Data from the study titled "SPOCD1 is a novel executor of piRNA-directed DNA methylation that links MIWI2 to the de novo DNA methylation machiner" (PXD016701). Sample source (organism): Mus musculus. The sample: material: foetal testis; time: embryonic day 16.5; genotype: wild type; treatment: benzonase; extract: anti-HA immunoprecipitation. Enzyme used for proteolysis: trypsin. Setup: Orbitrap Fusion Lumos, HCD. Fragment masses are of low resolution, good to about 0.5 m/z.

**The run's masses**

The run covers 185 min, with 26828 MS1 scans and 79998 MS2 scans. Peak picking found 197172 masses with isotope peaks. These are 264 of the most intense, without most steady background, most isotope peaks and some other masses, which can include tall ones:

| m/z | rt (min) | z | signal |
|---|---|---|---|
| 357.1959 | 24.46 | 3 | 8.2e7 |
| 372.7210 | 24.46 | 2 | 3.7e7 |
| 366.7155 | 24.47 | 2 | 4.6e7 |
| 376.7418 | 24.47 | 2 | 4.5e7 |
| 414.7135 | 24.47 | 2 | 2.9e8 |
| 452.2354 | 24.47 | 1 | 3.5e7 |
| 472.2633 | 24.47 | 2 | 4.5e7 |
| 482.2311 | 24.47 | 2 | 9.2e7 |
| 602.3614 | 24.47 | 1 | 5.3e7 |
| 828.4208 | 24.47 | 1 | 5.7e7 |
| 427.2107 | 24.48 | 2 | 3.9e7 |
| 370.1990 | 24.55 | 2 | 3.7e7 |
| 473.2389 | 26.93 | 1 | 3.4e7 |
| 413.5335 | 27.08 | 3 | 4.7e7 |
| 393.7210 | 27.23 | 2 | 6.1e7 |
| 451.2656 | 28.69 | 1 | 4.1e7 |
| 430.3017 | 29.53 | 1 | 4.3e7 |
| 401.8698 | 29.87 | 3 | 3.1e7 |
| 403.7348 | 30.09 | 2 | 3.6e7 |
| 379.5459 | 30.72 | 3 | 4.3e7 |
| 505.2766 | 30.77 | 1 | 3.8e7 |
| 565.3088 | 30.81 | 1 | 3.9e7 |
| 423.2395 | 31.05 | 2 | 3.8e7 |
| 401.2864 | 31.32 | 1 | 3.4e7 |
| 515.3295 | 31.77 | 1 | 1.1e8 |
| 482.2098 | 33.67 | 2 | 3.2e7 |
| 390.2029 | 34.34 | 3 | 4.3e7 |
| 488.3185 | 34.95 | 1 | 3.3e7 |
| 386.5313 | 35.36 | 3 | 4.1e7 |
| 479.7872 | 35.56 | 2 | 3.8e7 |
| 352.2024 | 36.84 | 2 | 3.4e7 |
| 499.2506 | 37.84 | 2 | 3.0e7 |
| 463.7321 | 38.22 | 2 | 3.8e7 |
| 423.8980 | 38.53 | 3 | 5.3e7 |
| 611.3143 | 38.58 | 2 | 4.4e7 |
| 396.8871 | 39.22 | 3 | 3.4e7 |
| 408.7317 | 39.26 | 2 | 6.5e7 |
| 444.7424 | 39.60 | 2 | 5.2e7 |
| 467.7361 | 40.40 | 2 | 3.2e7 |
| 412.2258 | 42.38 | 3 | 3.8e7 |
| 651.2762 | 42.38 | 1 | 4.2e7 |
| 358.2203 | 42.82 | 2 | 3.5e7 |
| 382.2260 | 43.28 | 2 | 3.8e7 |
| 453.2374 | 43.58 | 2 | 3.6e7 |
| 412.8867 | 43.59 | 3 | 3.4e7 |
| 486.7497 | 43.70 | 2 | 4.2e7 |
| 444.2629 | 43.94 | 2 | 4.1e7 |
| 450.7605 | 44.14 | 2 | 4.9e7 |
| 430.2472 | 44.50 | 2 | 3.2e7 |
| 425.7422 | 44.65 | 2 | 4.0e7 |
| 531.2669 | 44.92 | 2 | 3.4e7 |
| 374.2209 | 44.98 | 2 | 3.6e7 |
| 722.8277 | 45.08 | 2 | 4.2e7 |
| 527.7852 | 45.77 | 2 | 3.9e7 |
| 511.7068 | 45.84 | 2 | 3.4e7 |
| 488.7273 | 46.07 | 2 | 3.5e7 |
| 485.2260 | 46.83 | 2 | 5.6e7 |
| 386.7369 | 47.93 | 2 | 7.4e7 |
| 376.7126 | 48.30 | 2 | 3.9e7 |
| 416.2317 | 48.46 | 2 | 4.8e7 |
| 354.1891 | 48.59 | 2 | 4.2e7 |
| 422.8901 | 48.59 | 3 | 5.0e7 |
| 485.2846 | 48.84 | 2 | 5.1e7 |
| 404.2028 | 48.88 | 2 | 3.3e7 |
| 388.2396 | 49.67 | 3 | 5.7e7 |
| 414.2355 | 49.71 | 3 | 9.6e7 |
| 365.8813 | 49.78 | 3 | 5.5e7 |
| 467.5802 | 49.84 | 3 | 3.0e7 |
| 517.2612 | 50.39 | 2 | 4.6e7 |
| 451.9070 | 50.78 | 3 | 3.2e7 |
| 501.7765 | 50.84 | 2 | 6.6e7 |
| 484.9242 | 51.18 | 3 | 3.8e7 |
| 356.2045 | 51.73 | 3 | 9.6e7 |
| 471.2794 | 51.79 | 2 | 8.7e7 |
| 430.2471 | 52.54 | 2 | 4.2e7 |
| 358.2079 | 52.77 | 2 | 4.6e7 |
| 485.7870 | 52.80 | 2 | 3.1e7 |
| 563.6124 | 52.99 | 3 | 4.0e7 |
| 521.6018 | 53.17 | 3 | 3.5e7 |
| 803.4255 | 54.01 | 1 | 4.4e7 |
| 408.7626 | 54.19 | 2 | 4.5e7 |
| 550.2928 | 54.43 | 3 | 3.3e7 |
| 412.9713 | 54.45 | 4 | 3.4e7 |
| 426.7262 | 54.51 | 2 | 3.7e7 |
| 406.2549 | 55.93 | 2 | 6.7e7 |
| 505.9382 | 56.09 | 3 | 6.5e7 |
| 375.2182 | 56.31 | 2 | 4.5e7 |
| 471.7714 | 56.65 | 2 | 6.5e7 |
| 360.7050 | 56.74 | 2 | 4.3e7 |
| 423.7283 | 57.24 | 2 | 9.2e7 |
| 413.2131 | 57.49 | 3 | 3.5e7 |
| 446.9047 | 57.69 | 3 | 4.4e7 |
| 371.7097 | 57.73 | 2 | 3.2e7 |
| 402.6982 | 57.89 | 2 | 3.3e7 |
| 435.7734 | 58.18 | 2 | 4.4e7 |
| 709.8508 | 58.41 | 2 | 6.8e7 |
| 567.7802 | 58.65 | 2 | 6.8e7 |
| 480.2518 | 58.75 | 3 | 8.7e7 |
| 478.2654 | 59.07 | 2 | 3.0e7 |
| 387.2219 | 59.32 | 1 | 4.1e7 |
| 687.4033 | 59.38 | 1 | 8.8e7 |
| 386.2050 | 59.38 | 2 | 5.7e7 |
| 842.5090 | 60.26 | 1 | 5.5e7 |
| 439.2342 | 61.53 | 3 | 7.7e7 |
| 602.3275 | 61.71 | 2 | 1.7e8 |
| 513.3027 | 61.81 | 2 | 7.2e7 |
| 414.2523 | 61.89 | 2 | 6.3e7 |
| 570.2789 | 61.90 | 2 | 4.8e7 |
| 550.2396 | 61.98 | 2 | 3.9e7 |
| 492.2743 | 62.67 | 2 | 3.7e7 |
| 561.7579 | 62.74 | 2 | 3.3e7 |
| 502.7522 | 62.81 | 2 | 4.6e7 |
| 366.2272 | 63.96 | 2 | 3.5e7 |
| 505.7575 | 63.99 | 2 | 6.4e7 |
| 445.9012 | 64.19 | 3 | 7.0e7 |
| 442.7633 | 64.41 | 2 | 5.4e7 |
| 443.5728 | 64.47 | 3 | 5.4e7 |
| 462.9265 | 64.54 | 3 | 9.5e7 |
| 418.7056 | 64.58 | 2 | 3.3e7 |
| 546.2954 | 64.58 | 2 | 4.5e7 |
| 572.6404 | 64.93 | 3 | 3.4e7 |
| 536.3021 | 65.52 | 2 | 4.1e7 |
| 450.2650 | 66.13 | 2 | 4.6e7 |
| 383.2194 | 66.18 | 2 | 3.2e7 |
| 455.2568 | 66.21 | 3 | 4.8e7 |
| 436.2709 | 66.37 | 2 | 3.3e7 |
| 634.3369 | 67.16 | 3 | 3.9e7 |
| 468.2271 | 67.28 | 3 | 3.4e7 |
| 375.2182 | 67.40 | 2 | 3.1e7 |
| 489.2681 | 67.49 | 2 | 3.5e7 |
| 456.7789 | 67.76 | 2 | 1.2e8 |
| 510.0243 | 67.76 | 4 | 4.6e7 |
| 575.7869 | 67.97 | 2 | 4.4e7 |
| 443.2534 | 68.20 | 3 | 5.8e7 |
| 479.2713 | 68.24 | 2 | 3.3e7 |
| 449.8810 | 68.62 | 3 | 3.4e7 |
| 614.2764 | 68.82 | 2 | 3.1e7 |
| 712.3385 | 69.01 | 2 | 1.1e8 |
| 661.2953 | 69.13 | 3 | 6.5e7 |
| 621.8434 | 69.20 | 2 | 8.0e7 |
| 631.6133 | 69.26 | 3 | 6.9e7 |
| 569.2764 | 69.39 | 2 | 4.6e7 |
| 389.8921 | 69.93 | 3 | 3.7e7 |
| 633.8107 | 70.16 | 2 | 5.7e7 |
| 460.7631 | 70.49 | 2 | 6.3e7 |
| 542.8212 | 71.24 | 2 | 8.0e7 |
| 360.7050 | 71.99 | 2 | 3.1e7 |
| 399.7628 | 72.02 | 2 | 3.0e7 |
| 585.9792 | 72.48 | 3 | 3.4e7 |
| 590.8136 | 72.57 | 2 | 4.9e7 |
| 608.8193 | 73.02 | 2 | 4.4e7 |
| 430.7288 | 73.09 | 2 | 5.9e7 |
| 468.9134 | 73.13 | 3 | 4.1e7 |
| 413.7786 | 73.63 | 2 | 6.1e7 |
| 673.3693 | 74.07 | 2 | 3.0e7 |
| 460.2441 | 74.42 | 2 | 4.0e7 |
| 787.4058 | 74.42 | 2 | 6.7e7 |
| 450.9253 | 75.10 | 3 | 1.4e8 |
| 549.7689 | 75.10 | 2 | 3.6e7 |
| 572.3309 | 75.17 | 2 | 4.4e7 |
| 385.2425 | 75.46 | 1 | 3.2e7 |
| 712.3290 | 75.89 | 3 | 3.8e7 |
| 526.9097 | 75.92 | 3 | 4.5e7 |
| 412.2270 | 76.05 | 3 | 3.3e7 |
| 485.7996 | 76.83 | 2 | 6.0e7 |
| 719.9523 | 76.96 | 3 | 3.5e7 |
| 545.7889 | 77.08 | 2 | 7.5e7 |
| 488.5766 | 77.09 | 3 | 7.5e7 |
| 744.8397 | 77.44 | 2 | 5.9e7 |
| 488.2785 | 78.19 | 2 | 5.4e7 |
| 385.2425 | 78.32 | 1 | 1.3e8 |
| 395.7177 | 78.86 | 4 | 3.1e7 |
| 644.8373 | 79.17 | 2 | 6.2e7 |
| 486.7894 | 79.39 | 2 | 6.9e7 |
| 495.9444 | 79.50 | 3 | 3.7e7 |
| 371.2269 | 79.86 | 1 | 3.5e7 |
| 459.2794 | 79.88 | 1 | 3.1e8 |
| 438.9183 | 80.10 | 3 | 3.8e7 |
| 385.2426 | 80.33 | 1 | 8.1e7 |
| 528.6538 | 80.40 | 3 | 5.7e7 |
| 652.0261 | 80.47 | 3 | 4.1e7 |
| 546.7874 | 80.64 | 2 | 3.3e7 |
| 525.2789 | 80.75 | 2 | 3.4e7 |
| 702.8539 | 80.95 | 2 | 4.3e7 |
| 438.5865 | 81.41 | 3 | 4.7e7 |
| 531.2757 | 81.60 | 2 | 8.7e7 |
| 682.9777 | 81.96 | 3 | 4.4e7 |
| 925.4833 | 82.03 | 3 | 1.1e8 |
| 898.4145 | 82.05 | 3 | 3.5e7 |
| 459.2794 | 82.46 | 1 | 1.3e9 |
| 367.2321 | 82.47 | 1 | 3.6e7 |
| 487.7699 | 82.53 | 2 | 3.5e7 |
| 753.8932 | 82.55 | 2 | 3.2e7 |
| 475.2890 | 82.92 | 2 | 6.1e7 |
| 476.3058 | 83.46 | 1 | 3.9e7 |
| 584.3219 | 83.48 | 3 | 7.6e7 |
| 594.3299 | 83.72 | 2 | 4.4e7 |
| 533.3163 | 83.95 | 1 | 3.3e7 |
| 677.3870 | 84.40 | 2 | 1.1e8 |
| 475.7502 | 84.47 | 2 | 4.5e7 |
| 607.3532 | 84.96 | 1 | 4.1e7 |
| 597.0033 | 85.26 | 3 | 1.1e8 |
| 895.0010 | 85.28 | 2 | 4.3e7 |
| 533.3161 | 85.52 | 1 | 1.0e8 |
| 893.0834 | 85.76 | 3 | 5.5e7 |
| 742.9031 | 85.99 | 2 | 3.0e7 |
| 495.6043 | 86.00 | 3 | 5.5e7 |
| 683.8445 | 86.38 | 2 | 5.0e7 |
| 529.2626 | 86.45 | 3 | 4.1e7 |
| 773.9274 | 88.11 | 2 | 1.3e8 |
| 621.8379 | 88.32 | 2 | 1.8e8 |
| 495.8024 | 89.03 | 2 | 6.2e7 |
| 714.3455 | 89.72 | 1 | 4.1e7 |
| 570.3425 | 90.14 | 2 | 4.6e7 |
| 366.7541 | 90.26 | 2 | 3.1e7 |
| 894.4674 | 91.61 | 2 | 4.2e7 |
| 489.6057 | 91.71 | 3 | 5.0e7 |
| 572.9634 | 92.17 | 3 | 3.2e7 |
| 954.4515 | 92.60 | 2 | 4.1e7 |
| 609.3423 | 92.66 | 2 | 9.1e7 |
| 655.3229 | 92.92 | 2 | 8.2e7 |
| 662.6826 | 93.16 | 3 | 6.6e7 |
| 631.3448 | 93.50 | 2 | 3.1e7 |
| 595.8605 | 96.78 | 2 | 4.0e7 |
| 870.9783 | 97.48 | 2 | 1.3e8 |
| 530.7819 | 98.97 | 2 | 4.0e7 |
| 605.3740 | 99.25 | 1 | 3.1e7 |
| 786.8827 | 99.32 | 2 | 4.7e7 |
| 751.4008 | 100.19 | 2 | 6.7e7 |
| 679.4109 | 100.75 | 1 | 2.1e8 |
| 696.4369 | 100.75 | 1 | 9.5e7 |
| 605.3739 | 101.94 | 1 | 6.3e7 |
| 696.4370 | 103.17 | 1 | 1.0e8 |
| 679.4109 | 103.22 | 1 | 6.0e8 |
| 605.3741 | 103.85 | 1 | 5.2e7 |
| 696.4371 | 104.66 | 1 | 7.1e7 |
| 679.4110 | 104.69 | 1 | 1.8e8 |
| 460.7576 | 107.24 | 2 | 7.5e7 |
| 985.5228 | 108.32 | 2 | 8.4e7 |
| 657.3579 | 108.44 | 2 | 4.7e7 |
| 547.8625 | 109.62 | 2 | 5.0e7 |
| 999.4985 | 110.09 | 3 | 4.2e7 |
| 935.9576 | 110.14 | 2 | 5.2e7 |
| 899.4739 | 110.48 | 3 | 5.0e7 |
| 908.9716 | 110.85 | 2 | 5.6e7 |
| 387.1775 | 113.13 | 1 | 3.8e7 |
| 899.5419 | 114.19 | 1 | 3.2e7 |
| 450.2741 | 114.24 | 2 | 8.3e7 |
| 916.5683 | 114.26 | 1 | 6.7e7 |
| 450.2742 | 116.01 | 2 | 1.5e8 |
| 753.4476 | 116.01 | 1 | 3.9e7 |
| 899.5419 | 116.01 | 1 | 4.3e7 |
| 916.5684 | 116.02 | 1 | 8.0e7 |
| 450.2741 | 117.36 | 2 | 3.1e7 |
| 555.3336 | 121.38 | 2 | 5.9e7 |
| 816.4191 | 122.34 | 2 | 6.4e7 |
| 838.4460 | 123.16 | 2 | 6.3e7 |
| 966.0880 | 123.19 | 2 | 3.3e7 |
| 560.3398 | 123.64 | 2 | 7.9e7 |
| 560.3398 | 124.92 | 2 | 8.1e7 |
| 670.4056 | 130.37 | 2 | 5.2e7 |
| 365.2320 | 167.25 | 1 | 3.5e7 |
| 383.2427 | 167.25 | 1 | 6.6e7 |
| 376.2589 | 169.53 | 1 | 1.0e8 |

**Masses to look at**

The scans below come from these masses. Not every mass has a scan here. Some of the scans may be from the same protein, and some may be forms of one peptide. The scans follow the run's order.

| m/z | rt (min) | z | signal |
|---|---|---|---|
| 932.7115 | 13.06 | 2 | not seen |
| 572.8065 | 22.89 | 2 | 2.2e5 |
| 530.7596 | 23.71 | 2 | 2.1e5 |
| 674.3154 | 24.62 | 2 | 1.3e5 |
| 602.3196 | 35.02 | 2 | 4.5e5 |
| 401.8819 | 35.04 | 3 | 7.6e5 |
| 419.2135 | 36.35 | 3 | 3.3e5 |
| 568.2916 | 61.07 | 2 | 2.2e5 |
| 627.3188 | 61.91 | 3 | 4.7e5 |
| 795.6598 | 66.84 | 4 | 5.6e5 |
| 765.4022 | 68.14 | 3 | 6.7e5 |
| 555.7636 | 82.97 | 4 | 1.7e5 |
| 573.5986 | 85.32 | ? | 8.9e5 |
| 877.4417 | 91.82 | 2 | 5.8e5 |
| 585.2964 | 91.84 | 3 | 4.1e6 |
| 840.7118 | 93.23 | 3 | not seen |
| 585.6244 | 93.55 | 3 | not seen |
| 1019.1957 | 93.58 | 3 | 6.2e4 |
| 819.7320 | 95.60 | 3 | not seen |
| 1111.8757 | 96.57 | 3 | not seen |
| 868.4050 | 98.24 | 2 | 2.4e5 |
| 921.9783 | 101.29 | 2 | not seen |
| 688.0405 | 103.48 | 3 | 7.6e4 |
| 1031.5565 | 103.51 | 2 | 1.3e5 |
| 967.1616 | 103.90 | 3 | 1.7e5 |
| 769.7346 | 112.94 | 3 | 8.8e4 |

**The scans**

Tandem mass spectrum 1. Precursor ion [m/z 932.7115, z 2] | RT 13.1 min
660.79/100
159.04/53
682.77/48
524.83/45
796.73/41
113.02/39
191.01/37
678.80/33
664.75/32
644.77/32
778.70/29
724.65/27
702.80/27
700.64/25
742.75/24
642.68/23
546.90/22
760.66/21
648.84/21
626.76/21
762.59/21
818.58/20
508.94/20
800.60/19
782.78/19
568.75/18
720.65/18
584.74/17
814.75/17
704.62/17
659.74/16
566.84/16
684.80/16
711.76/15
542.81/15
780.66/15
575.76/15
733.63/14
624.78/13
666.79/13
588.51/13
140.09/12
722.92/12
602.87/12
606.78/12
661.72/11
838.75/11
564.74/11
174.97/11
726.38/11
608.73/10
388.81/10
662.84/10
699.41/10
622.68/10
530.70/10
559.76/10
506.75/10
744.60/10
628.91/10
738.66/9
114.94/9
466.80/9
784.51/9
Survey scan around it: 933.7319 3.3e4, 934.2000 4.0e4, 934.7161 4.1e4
ID: no peptide assigned

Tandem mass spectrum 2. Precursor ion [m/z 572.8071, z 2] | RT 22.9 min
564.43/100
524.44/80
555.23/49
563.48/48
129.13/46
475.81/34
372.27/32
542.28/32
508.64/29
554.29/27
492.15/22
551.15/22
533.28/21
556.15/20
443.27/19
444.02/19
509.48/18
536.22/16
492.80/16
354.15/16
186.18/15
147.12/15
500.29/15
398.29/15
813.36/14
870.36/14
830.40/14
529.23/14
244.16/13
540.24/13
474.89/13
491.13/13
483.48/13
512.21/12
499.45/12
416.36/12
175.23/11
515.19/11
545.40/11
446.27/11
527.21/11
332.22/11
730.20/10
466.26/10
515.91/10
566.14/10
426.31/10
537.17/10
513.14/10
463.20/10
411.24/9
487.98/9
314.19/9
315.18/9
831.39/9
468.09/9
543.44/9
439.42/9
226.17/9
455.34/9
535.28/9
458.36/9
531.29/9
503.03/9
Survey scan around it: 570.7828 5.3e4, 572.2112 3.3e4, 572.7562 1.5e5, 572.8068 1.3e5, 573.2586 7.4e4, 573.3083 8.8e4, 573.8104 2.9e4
ID: KGEGAQNQGKK
Confidence: 0.98
Source protein: Ribosome-binding protein 1 (Rrbp1, Q99PL5)
Matched peaks: 147.12 [y1], 332.22 [y3], 830.40 [y8], 186.18 [b2], 315.18 [b3], 372.27 [b4], 443.27 [b5], 813.36 [b8], 870.36 [b9], 129.13 [y1-H2O], 354.15 [b4-H2O], 554.29 [b6-NH3], 563.48 [precursor-H2O^2], 831.39 [y8+i]

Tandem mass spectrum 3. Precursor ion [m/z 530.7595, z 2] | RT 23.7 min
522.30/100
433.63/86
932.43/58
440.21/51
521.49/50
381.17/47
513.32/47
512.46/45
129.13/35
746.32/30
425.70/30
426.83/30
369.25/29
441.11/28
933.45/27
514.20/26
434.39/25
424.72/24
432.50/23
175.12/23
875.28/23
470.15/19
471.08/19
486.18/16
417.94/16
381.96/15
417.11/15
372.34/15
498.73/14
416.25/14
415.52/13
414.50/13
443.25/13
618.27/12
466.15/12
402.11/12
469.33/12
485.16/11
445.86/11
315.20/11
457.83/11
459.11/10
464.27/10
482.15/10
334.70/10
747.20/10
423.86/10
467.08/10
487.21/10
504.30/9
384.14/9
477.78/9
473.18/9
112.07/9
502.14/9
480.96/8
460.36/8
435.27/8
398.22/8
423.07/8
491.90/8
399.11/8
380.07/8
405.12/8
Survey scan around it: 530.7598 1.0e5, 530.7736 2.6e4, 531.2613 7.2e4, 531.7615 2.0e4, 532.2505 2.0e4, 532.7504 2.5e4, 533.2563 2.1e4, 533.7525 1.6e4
ID: KGEGASNQNR
Confidence: 0.99
Source protein: Ribosome-binding protein 1 (Rrbp1, Q99PL5)
Matched peaks: 175.12 [y1], 417.11 [y3], 618.27 [y5], 746.32 [y7], 875.28 [y8], 932.43 [y9], 315.20 [b3], 372.34 [b4], 443.25 [b5], 513.32 [y4-H2O], 521.49 [precursor-H2O^2], 747.20 [y7+i], 933.45 [y9+i]

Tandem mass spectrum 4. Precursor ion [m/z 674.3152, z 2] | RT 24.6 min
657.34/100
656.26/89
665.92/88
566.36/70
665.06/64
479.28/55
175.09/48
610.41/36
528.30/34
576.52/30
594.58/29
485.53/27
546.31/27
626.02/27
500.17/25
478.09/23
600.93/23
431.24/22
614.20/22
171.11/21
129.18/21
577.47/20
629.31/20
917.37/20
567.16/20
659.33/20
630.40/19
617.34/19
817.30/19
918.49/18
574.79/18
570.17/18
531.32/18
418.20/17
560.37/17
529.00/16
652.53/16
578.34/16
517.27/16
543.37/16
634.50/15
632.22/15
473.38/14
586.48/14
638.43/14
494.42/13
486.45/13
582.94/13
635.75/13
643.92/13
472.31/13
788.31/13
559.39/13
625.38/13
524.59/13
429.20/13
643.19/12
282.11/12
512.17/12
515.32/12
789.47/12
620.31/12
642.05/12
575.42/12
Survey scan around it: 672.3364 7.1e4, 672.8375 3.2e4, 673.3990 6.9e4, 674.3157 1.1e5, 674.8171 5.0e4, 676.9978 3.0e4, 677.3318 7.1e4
ID: SEASRQEEQQR
Confidence: 0.99
Source protein: Ribosome-binding protein 1 (Rrbp1, Q99PL5)
Matched peaks: 175.09 [y1], 431.24 [y3], 560.37 [y4], 817.30 [y6], 566.36 [y9^2], 531.32 [b5], 659.33 [b6], 788.31 [b7], 917.37 [b8], 665.06 [precursor-H2O^2]

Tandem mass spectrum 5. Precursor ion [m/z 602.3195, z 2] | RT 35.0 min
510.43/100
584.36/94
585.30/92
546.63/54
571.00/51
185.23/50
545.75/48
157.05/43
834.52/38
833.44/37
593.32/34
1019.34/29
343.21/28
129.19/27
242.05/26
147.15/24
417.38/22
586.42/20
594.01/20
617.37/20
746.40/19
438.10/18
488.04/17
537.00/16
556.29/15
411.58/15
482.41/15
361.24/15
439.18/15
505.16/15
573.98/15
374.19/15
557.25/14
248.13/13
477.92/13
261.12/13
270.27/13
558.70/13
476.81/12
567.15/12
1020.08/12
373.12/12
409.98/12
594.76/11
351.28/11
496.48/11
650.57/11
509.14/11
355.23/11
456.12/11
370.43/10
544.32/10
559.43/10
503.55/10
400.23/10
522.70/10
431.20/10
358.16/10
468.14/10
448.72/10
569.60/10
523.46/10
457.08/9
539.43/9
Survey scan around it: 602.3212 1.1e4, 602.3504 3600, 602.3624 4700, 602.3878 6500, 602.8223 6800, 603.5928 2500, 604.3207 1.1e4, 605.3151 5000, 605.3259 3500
ID: LAGESESNLRK
Confidence: 0.90
Source protein: Transitional endoplasmic reticulum ATPase (Vcp, Q01853)
Matched peaks: 147.15 [y1], 617.37 [y5], 746.40 [y6], 833.44 [y7], 417.38 [y7^2], 510.43 [y9^2], 545.75 [y10^2], 185.23 [b2], 242.05 [b3], 129.19 [y1-H2O], 157.05 [a2], 343.21 [a4], 593.32 [precursor-H2O^2]

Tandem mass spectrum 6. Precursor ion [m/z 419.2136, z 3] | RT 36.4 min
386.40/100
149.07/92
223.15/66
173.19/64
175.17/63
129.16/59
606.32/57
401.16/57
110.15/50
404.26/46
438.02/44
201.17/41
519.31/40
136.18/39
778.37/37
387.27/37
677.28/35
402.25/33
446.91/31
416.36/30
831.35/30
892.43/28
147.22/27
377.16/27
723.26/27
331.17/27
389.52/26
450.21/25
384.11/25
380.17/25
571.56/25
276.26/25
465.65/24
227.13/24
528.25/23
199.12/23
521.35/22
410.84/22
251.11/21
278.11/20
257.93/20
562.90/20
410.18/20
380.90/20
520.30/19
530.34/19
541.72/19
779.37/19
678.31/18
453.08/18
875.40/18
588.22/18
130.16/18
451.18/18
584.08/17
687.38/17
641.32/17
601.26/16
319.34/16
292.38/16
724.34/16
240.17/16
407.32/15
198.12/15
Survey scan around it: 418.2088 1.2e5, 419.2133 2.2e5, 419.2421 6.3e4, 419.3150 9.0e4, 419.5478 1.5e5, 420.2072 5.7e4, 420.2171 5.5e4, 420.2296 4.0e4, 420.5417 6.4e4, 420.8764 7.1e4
ID: LSYNTASN(+0.98)KTR
Confidence: 0.99
Source protein: Large ribosomal subunit protein eL34 (Rpl34, Q9D1R9)
Matched peaks: 175.17 [y1], 276.26 [y2], 404.26 [y3], 519.31 [y4], 606.32 [y5], 677.28 [y6], 778.37 [y7], 892.43 [y8], 446.91 [y8^2], 528.25 [y9^2], 201.17 [b2], 541.72 [b10^2], 875.40 [y8-NH3], 173.19 [a2], 450.21 [a4], 136.18 [Y immonium], 678.31 [y6+i], 779.37 [y7+i]

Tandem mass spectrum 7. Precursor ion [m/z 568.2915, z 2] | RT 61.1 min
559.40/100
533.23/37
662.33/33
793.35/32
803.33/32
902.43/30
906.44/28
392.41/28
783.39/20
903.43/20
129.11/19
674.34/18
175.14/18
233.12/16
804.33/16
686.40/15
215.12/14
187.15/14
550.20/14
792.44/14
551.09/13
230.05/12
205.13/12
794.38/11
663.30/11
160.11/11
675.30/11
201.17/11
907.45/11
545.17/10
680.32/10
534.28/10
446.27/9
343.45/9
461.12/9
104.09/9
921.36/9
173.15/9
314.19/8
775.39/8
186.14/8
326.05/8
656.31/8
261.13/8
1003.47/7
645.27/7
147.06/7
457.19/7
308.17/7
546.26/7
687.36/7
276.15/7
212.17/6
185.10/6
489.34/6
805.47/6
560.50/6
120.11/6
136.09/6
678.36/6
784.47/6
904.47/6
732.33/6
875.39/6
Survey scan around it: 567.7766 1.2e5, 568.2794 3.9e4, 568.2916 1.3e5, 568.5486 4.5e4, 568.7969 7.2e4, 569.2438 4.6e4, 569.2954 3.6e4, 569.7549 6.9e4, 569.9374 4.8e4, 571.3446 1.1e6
ID: QTLMESGITR
Confidence: 0.99
Source protein: Phosphoinositide 3-kinase regulatory subunit 4 (Pik3r4, Q8VD65)
Matched peaks: 175.14 [y1], 276.15 [y2], 446.27 [y4], 533.23 [y5], 662.33 [y6], 793.35 [y7], 906.44 [y8], 230.05 [b2], 645.27 [y6-NH3], 775.39 [y7-H2O], 212.17 [b2-H2O], 326.05 [b3-NH3], 457.19 [b4-NH3], 559.40 [precursor-H2O^2], 104.09 [M immonium], 534.28 [y5+i], 663.30 [y6+i], 794.38 [y7+i], 907.45 [y8+i]

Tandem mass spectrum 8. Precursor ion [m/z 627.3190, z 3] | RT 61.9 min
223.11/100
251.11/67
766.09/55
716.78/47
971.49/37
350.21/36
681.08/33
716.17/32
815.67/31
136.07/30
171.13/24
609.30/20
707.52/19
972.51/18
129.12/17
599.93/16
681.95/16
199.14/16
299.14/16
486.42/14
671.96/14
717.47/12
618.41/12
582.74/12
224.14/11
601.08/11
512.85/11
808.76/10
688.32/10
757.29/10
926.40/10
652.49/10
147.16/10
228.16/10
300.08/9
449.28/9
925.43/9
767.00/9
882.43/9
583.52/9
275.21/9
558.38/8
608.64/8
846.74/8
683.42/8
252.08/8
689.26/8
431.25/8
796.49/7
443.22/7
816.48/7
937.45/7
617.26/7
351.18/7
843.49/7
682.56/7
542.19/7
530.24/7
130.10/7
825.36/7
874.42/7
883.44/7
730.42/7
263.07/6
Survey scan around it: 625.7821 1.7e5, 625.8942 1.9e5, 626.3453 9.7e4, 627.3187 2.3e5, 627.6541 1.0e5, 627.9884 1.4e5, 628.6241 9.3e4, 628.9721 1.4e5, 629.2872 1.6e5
ID: SYVVAGSTGSPSVSYYKK
Confidence: 0.99
Source protein: Phosphoinositide 3-kinase regulatory subunit 4 (Pik3r4, Q8VD65)
Matched peaks: 147.16 [y1], 275.21 [y2], 688.32 [y5], 874.42 [y7], 971.49 [y8], 486.42 [y8^2], 530.24 [y9^2], 558.38 [y10^2], 609.30 [y11^2], 652.49 [y12^2], 681.08 [y13^2], 716.78 [y14^2], 766.09 [y15^2], 815.67 [y16^2], 251.11 [b2], 350.21 [b3], 449.28 [b4], 129.12 [y1-H2O], 707.52 [y14-H2O^2], 431.25 [b4-H2O], 223.11 [a2], 136.07 [Y immonium], 351.18 [b3+i], 972.51 [y8+i]

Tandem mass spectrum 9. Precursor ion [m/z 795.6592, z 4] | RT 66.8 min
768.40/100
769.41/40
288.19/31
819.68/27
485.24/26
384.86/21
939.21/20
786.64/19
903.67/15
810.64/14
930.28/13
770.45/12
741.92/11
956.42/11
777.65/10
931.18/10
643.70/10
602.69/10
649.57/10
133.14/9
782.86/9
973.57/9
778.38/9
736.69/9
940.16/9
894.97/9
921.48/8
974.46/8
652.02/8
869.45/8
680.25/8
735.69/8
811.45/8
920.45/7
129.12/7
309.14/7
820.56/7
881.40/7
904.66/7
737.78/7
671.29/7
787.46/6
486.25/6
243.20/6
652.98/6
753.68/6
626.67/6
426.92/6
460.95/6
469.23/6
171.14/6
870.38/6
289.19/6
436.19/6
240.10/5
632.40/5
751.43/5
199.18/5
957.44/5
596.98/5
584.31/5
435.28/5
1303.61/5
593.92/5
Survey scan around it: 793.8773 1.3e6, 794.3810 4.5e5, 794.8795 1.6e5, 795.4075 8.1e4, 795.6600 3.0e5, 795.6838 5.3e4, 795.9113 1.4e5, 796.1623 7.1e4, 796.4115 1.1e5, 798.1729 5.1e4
ID: QLEEEQKQKPTGIGAPAAC(+57.02)VSSTPSVPAAAR isolated at M+1
Confidence: 0.90
Source protein: Symplekin (Sympk, Q80X82)
Matched peaks: 485.24 [y5], 243.20 [y5^2], 584.31 [y6], 671.29 [y7], 768.40 [y8], 384.86 [y8^2], 869.45 [y9], 435.28 [y9^2], 956.42 [y10], 652.02 [y13^2], 920.45 [y20^2], 819.68 [b15^2], 903.67 [b17^2], 602.69 [b17^3], 939.21 [b18^2], 741.92 [b21^3], 751.43 [y8-NH3], 810.64 [b15-H2O^2], 486.25 [y5+i], 769.41 [y8+i], 870.38 [y9+i], 957.44 [y10+i]

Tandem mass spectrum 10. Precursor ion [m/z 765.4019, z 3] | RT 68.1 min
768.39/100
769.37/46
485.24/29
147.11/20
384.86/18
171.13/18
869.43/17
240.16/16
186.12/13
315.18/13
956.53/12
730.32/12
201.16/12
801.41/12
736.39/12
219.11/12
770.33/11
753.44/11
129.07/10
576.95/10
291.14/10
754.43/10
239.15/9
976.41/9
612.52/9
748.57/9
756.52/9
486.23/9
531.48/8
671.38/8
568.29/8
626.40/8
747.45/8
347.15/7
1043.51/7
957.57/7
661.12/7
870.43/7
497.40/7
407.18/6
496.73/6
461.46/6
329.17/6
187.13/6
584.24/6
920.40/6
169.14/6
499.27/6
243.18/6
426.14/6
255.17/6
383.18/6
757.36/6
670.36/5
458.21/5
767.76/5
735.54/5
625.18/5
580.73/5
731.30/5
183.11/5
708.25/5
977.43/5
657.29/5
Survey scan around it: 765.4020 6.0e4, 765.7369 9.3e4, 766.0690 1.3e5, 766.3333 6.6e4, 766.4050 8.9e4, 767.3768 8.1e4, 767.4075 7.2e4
ID: QKPTGIGAPAAC(+57.02)VSSTPSVPAAAR
Confidence: 0.99
Source protein: Symplekin (Sympk, Q80X82)
Matched peaks: 485.24 [y5], 243.18 [y5^2], 584.24 [y6], 671.38 [y7], 768.39 [y8], 384.86 [y8^2], 869.43 [y9], 956.53 [y10], 1043.51 [y11], 920.40 [y20^2], 129.07 [b2^2], 753.44 [b8], 496.73 [b11^2], 576.95 [b12^2], 626.40 [b13^2], 239.15 [b2-H2O], 240.16 [b2-NH3], 736.39 [b8-NH3], 568.29 [b12-NH3^2 or b12-H2O^2], 486.23 [y5+i], 769.37 [y8+i], 870.43 [y9+i], 957.57 [y10+i]

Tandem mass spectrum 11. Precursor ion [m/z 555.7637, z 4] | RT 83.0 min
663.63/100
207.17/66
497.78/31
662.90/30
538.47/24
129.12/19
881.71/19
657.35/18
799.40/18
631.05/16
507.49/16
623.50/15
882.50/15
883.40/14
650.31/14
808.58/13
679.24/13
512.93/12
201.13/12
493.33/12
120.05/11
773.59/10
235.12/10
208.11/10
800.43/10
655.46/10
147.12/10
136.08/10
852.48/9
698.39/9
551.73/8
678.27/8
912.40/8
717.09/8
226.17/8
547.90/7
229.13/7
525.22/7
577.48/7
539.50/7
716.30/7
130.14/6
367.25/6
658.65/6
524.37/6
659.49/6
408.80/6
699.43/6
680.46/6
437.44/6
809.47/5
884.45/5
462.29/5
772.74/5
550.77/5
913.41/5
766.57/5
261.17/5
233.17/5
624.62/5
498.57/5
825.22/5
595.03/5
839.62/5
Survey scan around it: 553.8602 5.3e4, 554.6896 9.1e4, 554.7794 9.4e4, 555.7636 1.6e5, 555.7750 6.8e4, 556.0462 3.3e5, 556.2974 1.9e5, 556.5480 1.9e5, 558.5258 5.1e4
ID: WASLADSYSDAGLPEDGPGRR
Confidence: 0.45
Lower-ranked matches: SLPIVFDDFVDMEFGTGAMK isolated at M+1, 0.05; another sequence or form, 0.50
Source protein: Centrosomal protein of 170 kDa protein B (Cep170b, Q80U49), if the peptide is right
Matched peaks (first sequence): 657.35 [y6], 663.63 [y13^2], 881.71 [y17^2], 524.37 [y5-H2O], 773.59 [b15-H2O^2], 136.08 [Y immonium]

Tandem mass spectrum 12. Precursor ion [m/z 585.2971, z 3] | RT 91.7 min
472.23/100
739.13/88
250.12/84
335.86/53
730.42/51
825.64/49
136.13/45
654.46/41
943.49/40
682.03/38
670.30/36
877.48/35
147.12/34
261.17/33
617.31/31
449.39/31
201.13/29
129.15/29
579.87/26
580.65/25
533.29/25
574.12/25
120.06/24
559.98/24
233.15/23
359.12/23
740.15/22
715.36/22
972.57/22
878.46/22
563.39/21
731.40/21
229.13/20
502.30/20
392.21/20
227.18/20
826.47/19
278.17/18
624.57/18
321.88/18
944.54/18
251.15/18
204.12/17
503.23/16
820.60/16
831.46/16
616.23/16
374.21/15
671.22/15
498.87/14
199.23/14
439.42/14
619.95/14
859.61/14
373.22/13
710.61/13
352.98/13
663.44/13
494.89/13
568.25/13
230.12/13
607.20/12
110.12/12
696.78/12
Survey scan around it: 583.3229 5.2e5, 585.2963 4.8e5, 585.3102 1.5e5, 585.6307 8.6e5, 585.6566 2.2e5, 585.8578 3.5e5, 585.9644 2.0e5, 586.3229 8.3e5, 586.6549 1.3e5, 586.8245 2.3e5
ID: NYNDELQFLDKINK
Confidence: 0.99
Source protein: RNA-splicing ligase RtcB homolog (Rtcb, Q99LF4)
Matched peaks: 147.12 [y1], 261.17 [y2], 374.21 [y3], 502.30 [y4], 617.31 [y5], 730.42 [y6], 877.48 [y7], 335.86 [y8^3], 559.98 [y9^2], 624.57 [y10^2], 682.03 [y11^2], 739.13 [y12^2], 820.60 [y13^2], 278.17 [b2], 392.21 [b3], 250.12 [a2], 439.42 [y7^2 or b7^2], 120.06 [F immonium], 136.13 [Y immonium], 731.40 [y6+i], 878.46 [y7+i]

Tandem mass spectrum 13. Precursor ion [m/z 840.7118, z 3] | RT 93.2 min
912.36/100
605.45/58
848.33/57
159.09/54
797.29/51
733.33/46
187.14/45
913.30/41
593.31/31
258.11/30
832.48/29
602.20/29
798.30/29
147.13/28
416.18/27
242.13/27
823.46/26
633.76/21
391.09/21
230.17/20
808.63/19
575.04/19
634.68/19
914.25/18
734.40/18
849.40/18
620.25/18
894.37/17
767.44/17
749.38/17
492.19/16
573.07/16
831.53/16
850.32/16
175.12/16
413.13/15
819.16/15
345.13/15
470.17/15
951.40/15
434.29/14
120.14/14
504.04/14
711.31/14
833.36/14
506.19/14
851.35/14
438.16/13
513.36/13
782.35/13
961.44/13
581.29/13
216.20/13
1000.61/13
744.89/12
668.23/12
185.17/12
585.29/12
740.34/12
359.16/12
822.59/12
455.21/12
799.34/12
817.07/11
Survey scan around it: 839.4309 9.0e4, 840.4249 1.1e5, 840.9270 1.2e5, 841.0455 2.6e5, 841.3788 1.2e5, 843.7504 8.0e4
ID: SVASQFFTQEEGPSIDGM(+15.99)TTSER
Confidence: 0.99
Source protein: Symplekin (Sympk, Q80X82)
Matched peaks: 175.12 [y1], 391.09 [y3], 492.19 [y4], 593.31 [y5], 740.34 [y6], 797.29 [y7], 912.36 [y8], 513.36 [y9^2], 605.45 [y11^2], 633.76 [y12^2], 951.40 [y17^2], 187.14 [b2], 258.11 [b3], 345.13 [b4], 620.25 [b6], 767.44 [b7], 894.37 [y8-H2O], 455.21 [b5-H2O], 749.38 [b7-H2O], 159.09 [a2], 230.17 [a3], 120.14 [F immonium], 798.30 [y7+i], 913.30 [y8+i]

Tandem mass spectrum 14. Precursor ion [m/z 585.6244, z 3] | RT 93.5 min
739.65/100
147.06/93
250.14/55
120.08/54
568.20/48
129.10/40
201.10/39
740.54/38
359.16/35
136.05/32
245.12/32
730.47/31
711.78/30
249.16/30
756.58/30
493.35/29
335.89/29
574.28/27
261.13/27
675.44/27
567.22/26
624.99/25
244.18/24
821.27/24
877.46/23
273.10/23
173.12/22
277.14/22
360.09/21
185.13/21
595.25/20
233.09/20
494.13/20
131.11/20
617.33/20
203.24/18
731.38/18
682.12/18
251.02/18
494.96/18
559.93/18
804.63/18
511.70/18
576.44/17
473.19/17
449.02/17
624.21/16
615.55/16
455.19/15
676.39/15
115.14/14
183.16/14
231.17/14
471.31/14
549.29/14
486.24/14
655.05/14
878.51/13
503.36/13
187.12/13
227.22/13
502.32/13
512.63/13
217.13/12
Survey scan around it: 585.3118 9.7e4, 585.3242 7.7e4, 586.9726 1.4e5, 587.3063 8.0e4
Against scan 12, the neutral mass is about 0.98 Da heavier. Recurring here: scan 12's y1, y2, y4, y5, y6, y7, y9^2 and y11^2.
ID: NYN(+0.98)DELQFLDKINK
Confidence: 0.75
Lower-ranked matches: N(+0.98)YNDELQFLDKINK, 0.15
Source protein: RNA-splicing ligase RtcB homolog (Rtcb, Q99LF4)
Matched peaks (first sequence): 147.06 [y1], 261.13 [y2], 502.32 [y4], 617.33 [y5], 730.47 [y6], 877.46 [y7], 503.36 [y8^2], 559.93 [y9^2], 682.12 [y11^2], 739.65 [y12^2], 821.27 [y13^2], 129.10 [y1-H2O], 250.14 [a2], 120.08 [F immonium], 136.05 [Y immonium], 731.38 [y6+i], 878.51 [y7+i]

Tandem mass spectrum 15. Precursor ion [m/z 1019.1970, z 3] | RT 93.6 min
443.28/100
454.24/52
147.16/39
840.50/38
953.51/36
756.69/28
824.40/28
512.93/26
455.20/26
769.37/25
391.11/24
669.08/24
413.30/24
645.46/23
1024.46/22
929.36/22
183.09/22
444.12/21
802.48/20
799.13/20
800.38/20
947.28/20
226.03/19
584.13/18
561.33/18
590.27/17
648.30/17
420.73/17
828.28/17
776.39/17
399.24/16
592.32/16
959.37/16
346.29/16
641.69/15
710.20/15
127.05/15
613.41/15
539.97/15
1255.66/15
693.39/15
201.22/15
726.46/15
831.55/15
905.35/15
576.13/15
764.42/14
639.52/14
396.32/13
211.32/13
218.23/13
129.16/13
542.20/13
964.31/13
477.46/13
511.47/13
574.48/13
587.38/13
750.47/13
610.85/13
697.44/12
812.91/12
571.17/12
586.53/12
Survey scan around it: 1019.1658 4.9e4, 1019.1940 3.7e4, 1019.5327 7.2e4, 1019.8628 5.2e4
ID: RLSVQGQAISVVGSQSTMSPLEEEVPQAK
Confidence: 0.99
Source protein: Symplekin (Sympk, Q80X82)
Matched peaks: 147.16 [y1], 218.23 [y2], 346.29 [y3], 443.28 [y4], 542.20 [y5], 929.36 [y8], 584.13 [b5], 769.37 [b7], 840.50 [b8], 420.73 [b8^2], 953.51 [b9], 477.46 [b9^2], 648.30 [b13^2], 1024.46 [y9-H2O], 129.16 [a1 or y1-H2O], 959.37 [y18^2 or b19^2], 444.12 [y4+i]

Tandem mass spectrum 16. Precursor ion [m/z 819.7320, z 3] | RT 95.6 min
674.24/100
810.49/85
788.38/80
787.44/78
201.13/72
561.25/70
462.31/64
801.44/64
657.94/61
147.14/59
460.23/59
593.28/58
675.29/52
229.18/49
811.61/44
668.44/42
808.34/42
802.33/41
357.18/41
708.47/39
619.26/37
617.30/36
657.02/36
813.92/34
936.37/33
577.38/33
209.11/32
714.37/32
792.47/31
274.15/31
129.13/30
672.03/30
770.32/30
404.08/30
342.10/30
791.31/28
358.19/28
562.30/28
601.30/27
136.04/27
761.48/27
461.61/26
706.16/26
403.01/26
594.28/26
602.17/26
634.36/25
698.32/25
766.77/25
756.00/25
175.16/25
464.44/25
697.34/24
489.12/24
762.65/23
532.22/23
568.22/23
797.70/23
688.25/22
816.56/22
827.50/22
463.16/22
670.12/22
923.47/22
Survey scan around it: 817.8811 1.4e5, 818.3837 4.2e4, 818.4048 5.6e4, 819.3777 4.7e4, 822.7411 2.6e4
ID: KQM(+15.99)QYLDSMNGEDLLLTGEVR isolated at M+1
Confidence: 0.98
Source protein: Ubiquinol-cytochrome c reductase complex assembly factor 1 (Uqcc1, Q9CWU6)
Matched peaks: 175.16 [y1], 274.15 [y2], 460.23 [y4], 561.25 [y5], 674.24 [y6], 787.44 [y7], 601.30 [y11^2], 129.13 [b2^2], 404.08 [b3], 532.22 [b4], 808.34 [b6], 923.47 [b7], 462.31 [b7^2], 657.02 [b11^2], 791.31 [b6-NH3], 229.18 [a2], 136.04 [Y immonium], 562.30 [y5+i], 675.29 [y6+i]

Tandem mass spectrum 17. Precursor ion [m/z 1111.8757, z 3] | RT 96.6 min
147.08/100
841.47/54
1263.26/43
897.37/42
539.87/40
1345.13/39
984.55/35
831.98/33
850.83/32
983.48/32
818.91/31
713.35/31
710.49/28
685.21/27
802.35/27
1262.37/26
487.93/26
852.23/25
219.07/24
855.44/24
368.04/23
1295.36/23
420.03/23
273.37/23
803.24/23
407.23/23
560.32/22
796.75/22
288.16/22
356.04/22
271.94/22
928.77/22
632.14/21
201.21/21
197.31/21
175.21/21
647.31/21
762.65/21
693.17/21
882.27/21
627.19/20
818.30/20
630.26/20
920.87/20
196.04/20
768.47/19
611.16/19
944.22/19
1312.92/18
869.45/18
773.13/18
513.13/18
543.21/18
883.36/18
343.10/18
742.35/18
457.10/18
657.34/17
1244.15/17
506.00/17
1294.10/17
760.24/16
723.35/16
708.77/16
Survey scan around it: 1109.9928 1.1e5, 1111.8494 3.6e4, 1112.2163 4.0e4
ID: unidentified

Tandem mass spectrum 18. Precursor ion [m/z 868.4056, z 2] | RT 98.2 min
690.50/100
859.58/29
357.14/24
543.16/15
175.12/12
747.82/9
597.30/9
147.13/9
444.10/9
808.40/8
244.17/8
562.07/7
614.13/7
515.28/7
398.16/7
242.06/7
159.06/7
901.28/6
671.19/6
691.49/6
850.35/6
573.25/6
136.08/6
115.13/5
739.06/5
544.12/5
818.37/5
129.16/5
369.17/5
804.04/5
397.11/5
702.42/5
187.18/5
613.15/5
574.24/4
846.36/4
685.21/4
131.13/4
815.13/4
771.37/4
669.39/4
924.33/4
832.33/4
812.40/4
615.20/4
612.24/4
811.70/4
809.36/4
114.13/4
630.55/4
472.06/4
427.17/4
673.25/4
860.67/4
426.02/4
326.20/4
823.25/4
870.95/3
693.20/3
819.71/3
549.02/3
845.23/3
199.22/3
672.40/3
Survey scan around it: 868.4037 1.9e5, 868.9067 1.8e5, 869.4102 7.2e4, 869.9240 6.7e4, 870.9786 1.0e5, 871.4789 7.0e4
ID: (+42.01)-AQDWAGFSEEELRR
Confidence: 0.99
Source protein: RAB6-interacting golgin (Gorab, Q8BRM2)
Matched peaks: 175.12 [y1], 444.10 [y3], 573.25 [y4], 702.42 [y5], 690.50 [y11^2], 747.82 [y12^2], 114.13 [b1], 242.06 [b2], 357.14 [b3], 543.16 [b4], 614.13 [b5], 671.19 [b6], 818.37 [b7], 427.17 [y3-NH3], 597.30 [y10^2 or b5-NH3], 859.58 [precursor-H2O^2], 159.06 [W immonium], 544.12 [b4+i]

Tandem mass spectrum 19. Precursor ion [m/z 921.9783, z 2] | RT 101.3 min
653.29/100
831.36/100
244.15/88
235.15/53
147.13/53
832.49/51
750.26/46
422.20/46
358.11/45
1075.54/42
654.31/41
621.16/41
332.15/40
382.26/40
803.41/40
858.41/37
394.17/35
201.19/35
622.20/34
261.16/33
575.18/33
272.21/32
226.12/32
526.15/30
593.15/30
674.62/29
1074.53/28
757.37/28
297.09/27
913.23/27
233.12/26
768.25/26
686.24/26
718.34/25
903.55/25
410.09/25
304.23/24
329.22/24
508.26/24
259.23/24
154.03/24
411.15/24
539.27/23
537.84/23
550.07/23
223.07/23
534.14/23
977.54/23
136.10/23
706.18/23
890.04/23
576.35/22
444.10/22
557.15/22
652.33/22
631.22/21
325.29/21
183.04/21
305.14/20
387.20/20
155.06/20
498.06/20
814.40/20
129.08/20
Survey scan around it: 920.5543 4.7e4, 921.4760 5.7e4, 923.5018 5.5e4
ID: SM(+15.99)FGSLEPPNIPQALPK isolated at M+1
Confidence: 0.99
Source protein: Phosphoinositide 3-kinase regulatory subunit 4 (Pik3r4, Q8VD65)
Matched peaks: 147.13 [y1], 244.15 [y2], 653.29 [y6], 977.54 [y9], 1074.53 [y10], 537.84 [y10^2], 235.15 [b2], 382.26 [b3], 526.15 [b5], 768.25 [b7], 129.08 [y1-H2O], 226.12 [y2-H2O], 539.27 [y5-NH3], 508.26 [b5-H2O], 621.16 [b6-H2O], 750.26 [b7-H2O], 498.06 [a5], 654.31 [y6+i]

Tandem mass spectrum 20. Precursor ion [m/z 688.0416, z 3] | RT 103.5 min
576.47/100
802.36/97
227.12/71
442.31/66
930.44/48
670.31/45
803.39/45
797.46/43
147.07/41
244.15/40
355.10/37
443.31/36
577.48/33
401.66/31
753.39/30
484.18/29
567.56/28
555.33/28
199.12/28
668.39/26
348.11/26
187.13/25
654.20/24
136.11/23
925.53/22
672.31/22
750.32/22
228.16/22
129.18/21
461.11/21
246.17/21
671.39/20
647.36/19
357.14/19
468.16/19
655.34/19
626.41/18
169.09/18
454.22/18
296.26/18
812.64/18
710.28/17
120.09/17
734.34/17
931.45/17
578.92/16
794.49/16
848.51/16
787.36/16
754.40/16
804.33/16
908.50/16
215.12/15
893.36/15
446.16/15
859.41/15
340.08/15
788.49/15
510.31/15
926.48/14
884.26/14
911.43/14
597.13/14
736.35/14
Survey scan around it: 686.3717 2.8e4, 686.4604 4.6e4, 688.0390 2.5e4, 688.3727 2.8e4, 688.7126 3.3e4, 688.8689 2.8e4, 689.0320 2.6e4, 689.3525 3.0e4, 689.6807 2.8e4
ID: SAPELQGEVPEQELLPVVK
Confidence: 0.99
Source protein: Centromere-associated protein E (Cenpe, E9QKK1)
Matched peaks: 147.07 [y1], 246.17 [y2], 442.31 [y4], 555.33 [y5], 668.39 [y6], 797.46 [y7], 925.53 [y8], 576.47 [y10^2], 911.43 [b9], 859.41 [b16^2], 908.50 [y8-NH3], 893.36 [b9-H2O], 357.14 [a4], 926.48 [y8+i]

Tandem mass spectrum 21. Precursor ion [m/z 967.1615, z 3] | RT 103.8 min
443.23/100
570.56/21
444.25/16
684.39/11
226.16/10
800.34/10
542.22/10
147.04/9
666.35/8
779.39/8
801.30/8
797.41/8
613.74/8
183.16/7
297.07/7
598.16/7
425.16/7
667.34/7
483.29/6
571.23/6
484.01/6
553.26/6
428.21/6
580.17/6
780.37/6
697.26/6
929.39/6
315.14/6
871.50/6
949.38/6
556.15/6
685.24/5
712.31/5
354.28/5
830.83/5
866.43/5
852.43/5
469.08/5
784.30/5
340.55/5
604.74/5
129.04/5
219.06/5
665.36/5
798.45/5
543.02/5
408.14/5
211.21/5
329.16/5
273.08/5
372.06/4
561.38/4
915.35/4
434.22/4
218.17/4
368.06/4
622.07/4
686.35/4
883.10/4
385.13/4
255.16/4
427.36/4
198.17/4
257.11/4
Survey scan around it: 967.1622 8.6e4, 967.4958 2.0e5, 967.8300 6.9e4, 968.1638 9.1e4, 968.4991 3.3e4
Compared with scan 15, this peptide measures about 156.11 Da lighter. Recurring here: that scan's y1, y2, y4, y5 and y8. Moved by the same mass: that scan's b5 to 428.21 (b4 here), b8 to 684.39 (b7 here), b9 to 797.41 (b8 here).
ID: LSVQGQAISVVGSQSTMSPLEEEVPQAK
Confidence: 0.90
Source protein: Symplekin (Sympk, Q80X82)
Matched peaks: 147.04 [y1], 218.17 [y2], 443.23 [y4], 542.22 [y5], 800.34 [y7], 929.39 [y8], 428.21 [b4], 684.39 [b7], 797.41 [b8], 129.04 [y1-H2O], 329.16 [y3-NH3], 666.35 [b7-H2O], 779.39 [b8-H2O], 866.43 [b9-H2O], 570.56 [y10^2 or b12^2], 444.25 [y4+i], 543.02 [y5+i], 685.24 [b7+i], 798.45 [b8+i]

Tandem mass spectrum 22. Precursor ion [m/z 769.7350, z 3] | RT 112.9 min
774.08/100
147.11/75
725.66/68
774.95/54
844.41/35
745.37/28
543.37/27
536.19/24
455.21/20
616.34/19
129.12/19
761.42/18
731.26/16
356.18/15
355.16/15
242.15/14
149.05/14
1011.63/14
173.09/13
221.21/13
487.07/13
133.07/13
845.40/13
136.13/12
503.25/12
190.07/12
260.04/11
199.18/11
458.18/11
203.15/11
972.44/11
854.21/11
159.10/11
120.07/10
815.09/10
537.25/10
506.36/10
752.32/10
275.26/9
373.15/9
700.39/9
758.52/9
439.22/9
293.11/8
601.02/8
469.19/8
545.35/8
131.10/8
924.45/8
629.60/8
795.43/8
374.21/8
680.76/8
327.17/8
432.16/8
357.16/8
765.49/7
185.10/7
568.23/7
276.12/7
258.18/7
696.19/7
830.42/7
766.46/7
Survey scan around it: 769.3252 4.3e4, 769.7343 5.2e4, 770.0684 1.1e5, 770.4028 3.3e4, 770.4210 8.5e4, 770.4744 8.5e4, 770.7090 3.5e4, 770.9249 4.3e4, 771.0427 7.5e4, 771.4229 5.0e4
ID: N(+0.98)GSLLDC(+57.02)PPPEDPTIAQLLKK
Confidence: 0.98
Source protein: Phosphoinositide 3-kinase regulatory subunit 4 (Pik3r4, Q8VD65)
Matched peaks: 147.11 [y1], 275.26 [y2], 629.60 [y5], 700.39 [y6], 1011.63 [y9], 506.36 [y9^2], 725.66 [y13^2], 774.08 [y14^2], 854.21 [y15^2], 173.09 [b2], 260.04 [b3], 373.15 [b4], 761.42 [b7], 129.12 [y1-H2O], 258.18 [y2-NH3], 355.16 [b4-H2O], 356.18 [b4-NH3], 469.19 [b5-NH3], 830.42 [a8], 795.43 [b15-H2O^2 or y7-H2O]

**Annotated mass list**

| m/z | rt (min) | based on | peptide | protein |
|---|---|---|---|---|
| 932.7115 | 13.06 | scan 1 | unknown | - |
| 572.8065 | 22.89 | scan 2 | KGEGAQNQGKK | Rrbp1 |
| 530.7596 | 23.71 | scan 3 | KGEGASNQNR | Rrbp1 |
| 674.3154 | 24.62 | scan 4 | SEASRQEEQQR | Rrbp1 |
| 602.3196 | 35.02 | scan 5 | LAGESESNLRK | Vcp |
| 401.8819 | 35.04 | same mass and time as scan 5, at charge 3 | LAGESESNLRK | Vcp |
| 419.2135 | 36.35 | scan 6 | LSYNTASN(+0.98)KTR | Rpl34 |
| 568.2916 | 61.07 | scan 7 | QTLMESGITR | Pik3r4 |
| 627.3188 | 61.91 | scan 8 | SYVVAGSTGSPSVSYYKK | Pik3r4 |
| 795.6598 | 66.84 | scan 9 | QLEEEQKQKPTGIGAPAAC(+57.02)VSSTPSVPAAAR isolated at M+1 | Sympk |
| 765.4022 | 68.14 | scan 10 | QKPTGIGAPAAC(+57.02)VSSTPSVPAAAR | Sympk |
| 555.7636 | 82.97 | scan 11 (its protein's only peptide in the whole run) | WASLADSYSDAGLPEDGPGRR (only a guess) | Cep170b, if the peptide is right (rests on one peptide) |
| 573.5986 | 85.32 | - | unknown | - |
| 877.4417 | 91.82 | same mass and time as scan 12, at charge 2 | NYNDELQFLDKINK | Rtcb |
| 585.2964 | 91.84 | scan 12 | NYNDELQFLDKINK | Rtcb |
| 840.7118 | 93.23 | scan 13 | SVASQFFTQEEGPSIDGM(+15.99)TTSER | Sympk |
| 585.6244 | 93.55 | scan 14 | NYN(+0.98)DELQFLDKINK (site uncertain) | Rtcb |
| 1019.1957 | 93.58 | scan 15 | RLSVQGQAISVVGSQSTMSPLEEEVPQAK | Sympk |
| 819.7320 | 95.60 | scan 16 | KQM(+15.99)QYLDSMNGEDLLLTGEVR isolated at M+1 | Uqcc1 |
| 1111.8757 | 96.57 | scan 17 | unknown | - |
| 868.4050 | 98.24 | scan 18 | (+42.01)-AQDWAGFSEEELRR | Gorab |
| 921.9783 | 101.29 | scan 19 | SM(+15.99)FGSLEPPNIPQALPK isolated at M+1 | Pik3r4 |
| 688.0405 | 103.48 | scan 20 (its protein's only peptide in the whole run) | SAPELQGEVPEQELLPVVK | Cenpe (rests on one peptide) |
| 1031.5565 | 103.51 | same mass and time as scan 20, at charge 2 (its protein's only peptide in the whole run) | SAPELQGEVPEQELLPVVK | Cenpe (rests on one peptide) |
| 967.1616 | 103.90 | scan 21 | LSVQGQAISVVGSQSTMSPLEEEVPQAK | Sympk |
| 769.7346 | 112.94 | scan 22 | N(+0.98)GSLLDC(+57.02)PPPEDPTIAQLLKK | Pik3r4 |

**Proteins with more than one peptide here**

- Scans 2, 3 and 4: 3 peptides of Ribosome-binding protein 1 (Rrbp1, Q99PL5). These scans cover residues 210-220, 732-741 and 1045-1055 of its 1605 residues.
- Scans 7, 8, 19 and 22: 4 peptides of Phosphoinositide 3-kinase regulatory subunit 4 (Pik3r4, Q8VD65). These scans cover residues 554-563, 753-773, 861-877 and 1276-1293 of its 1358 residues.
- Scans 9, 10, 13, 15 and 21: 5 peptides of Symplekin (Sympk, Q80X82). These scans cover residues 13-35, 492-520 and 1166-1196 of its 1288 residues.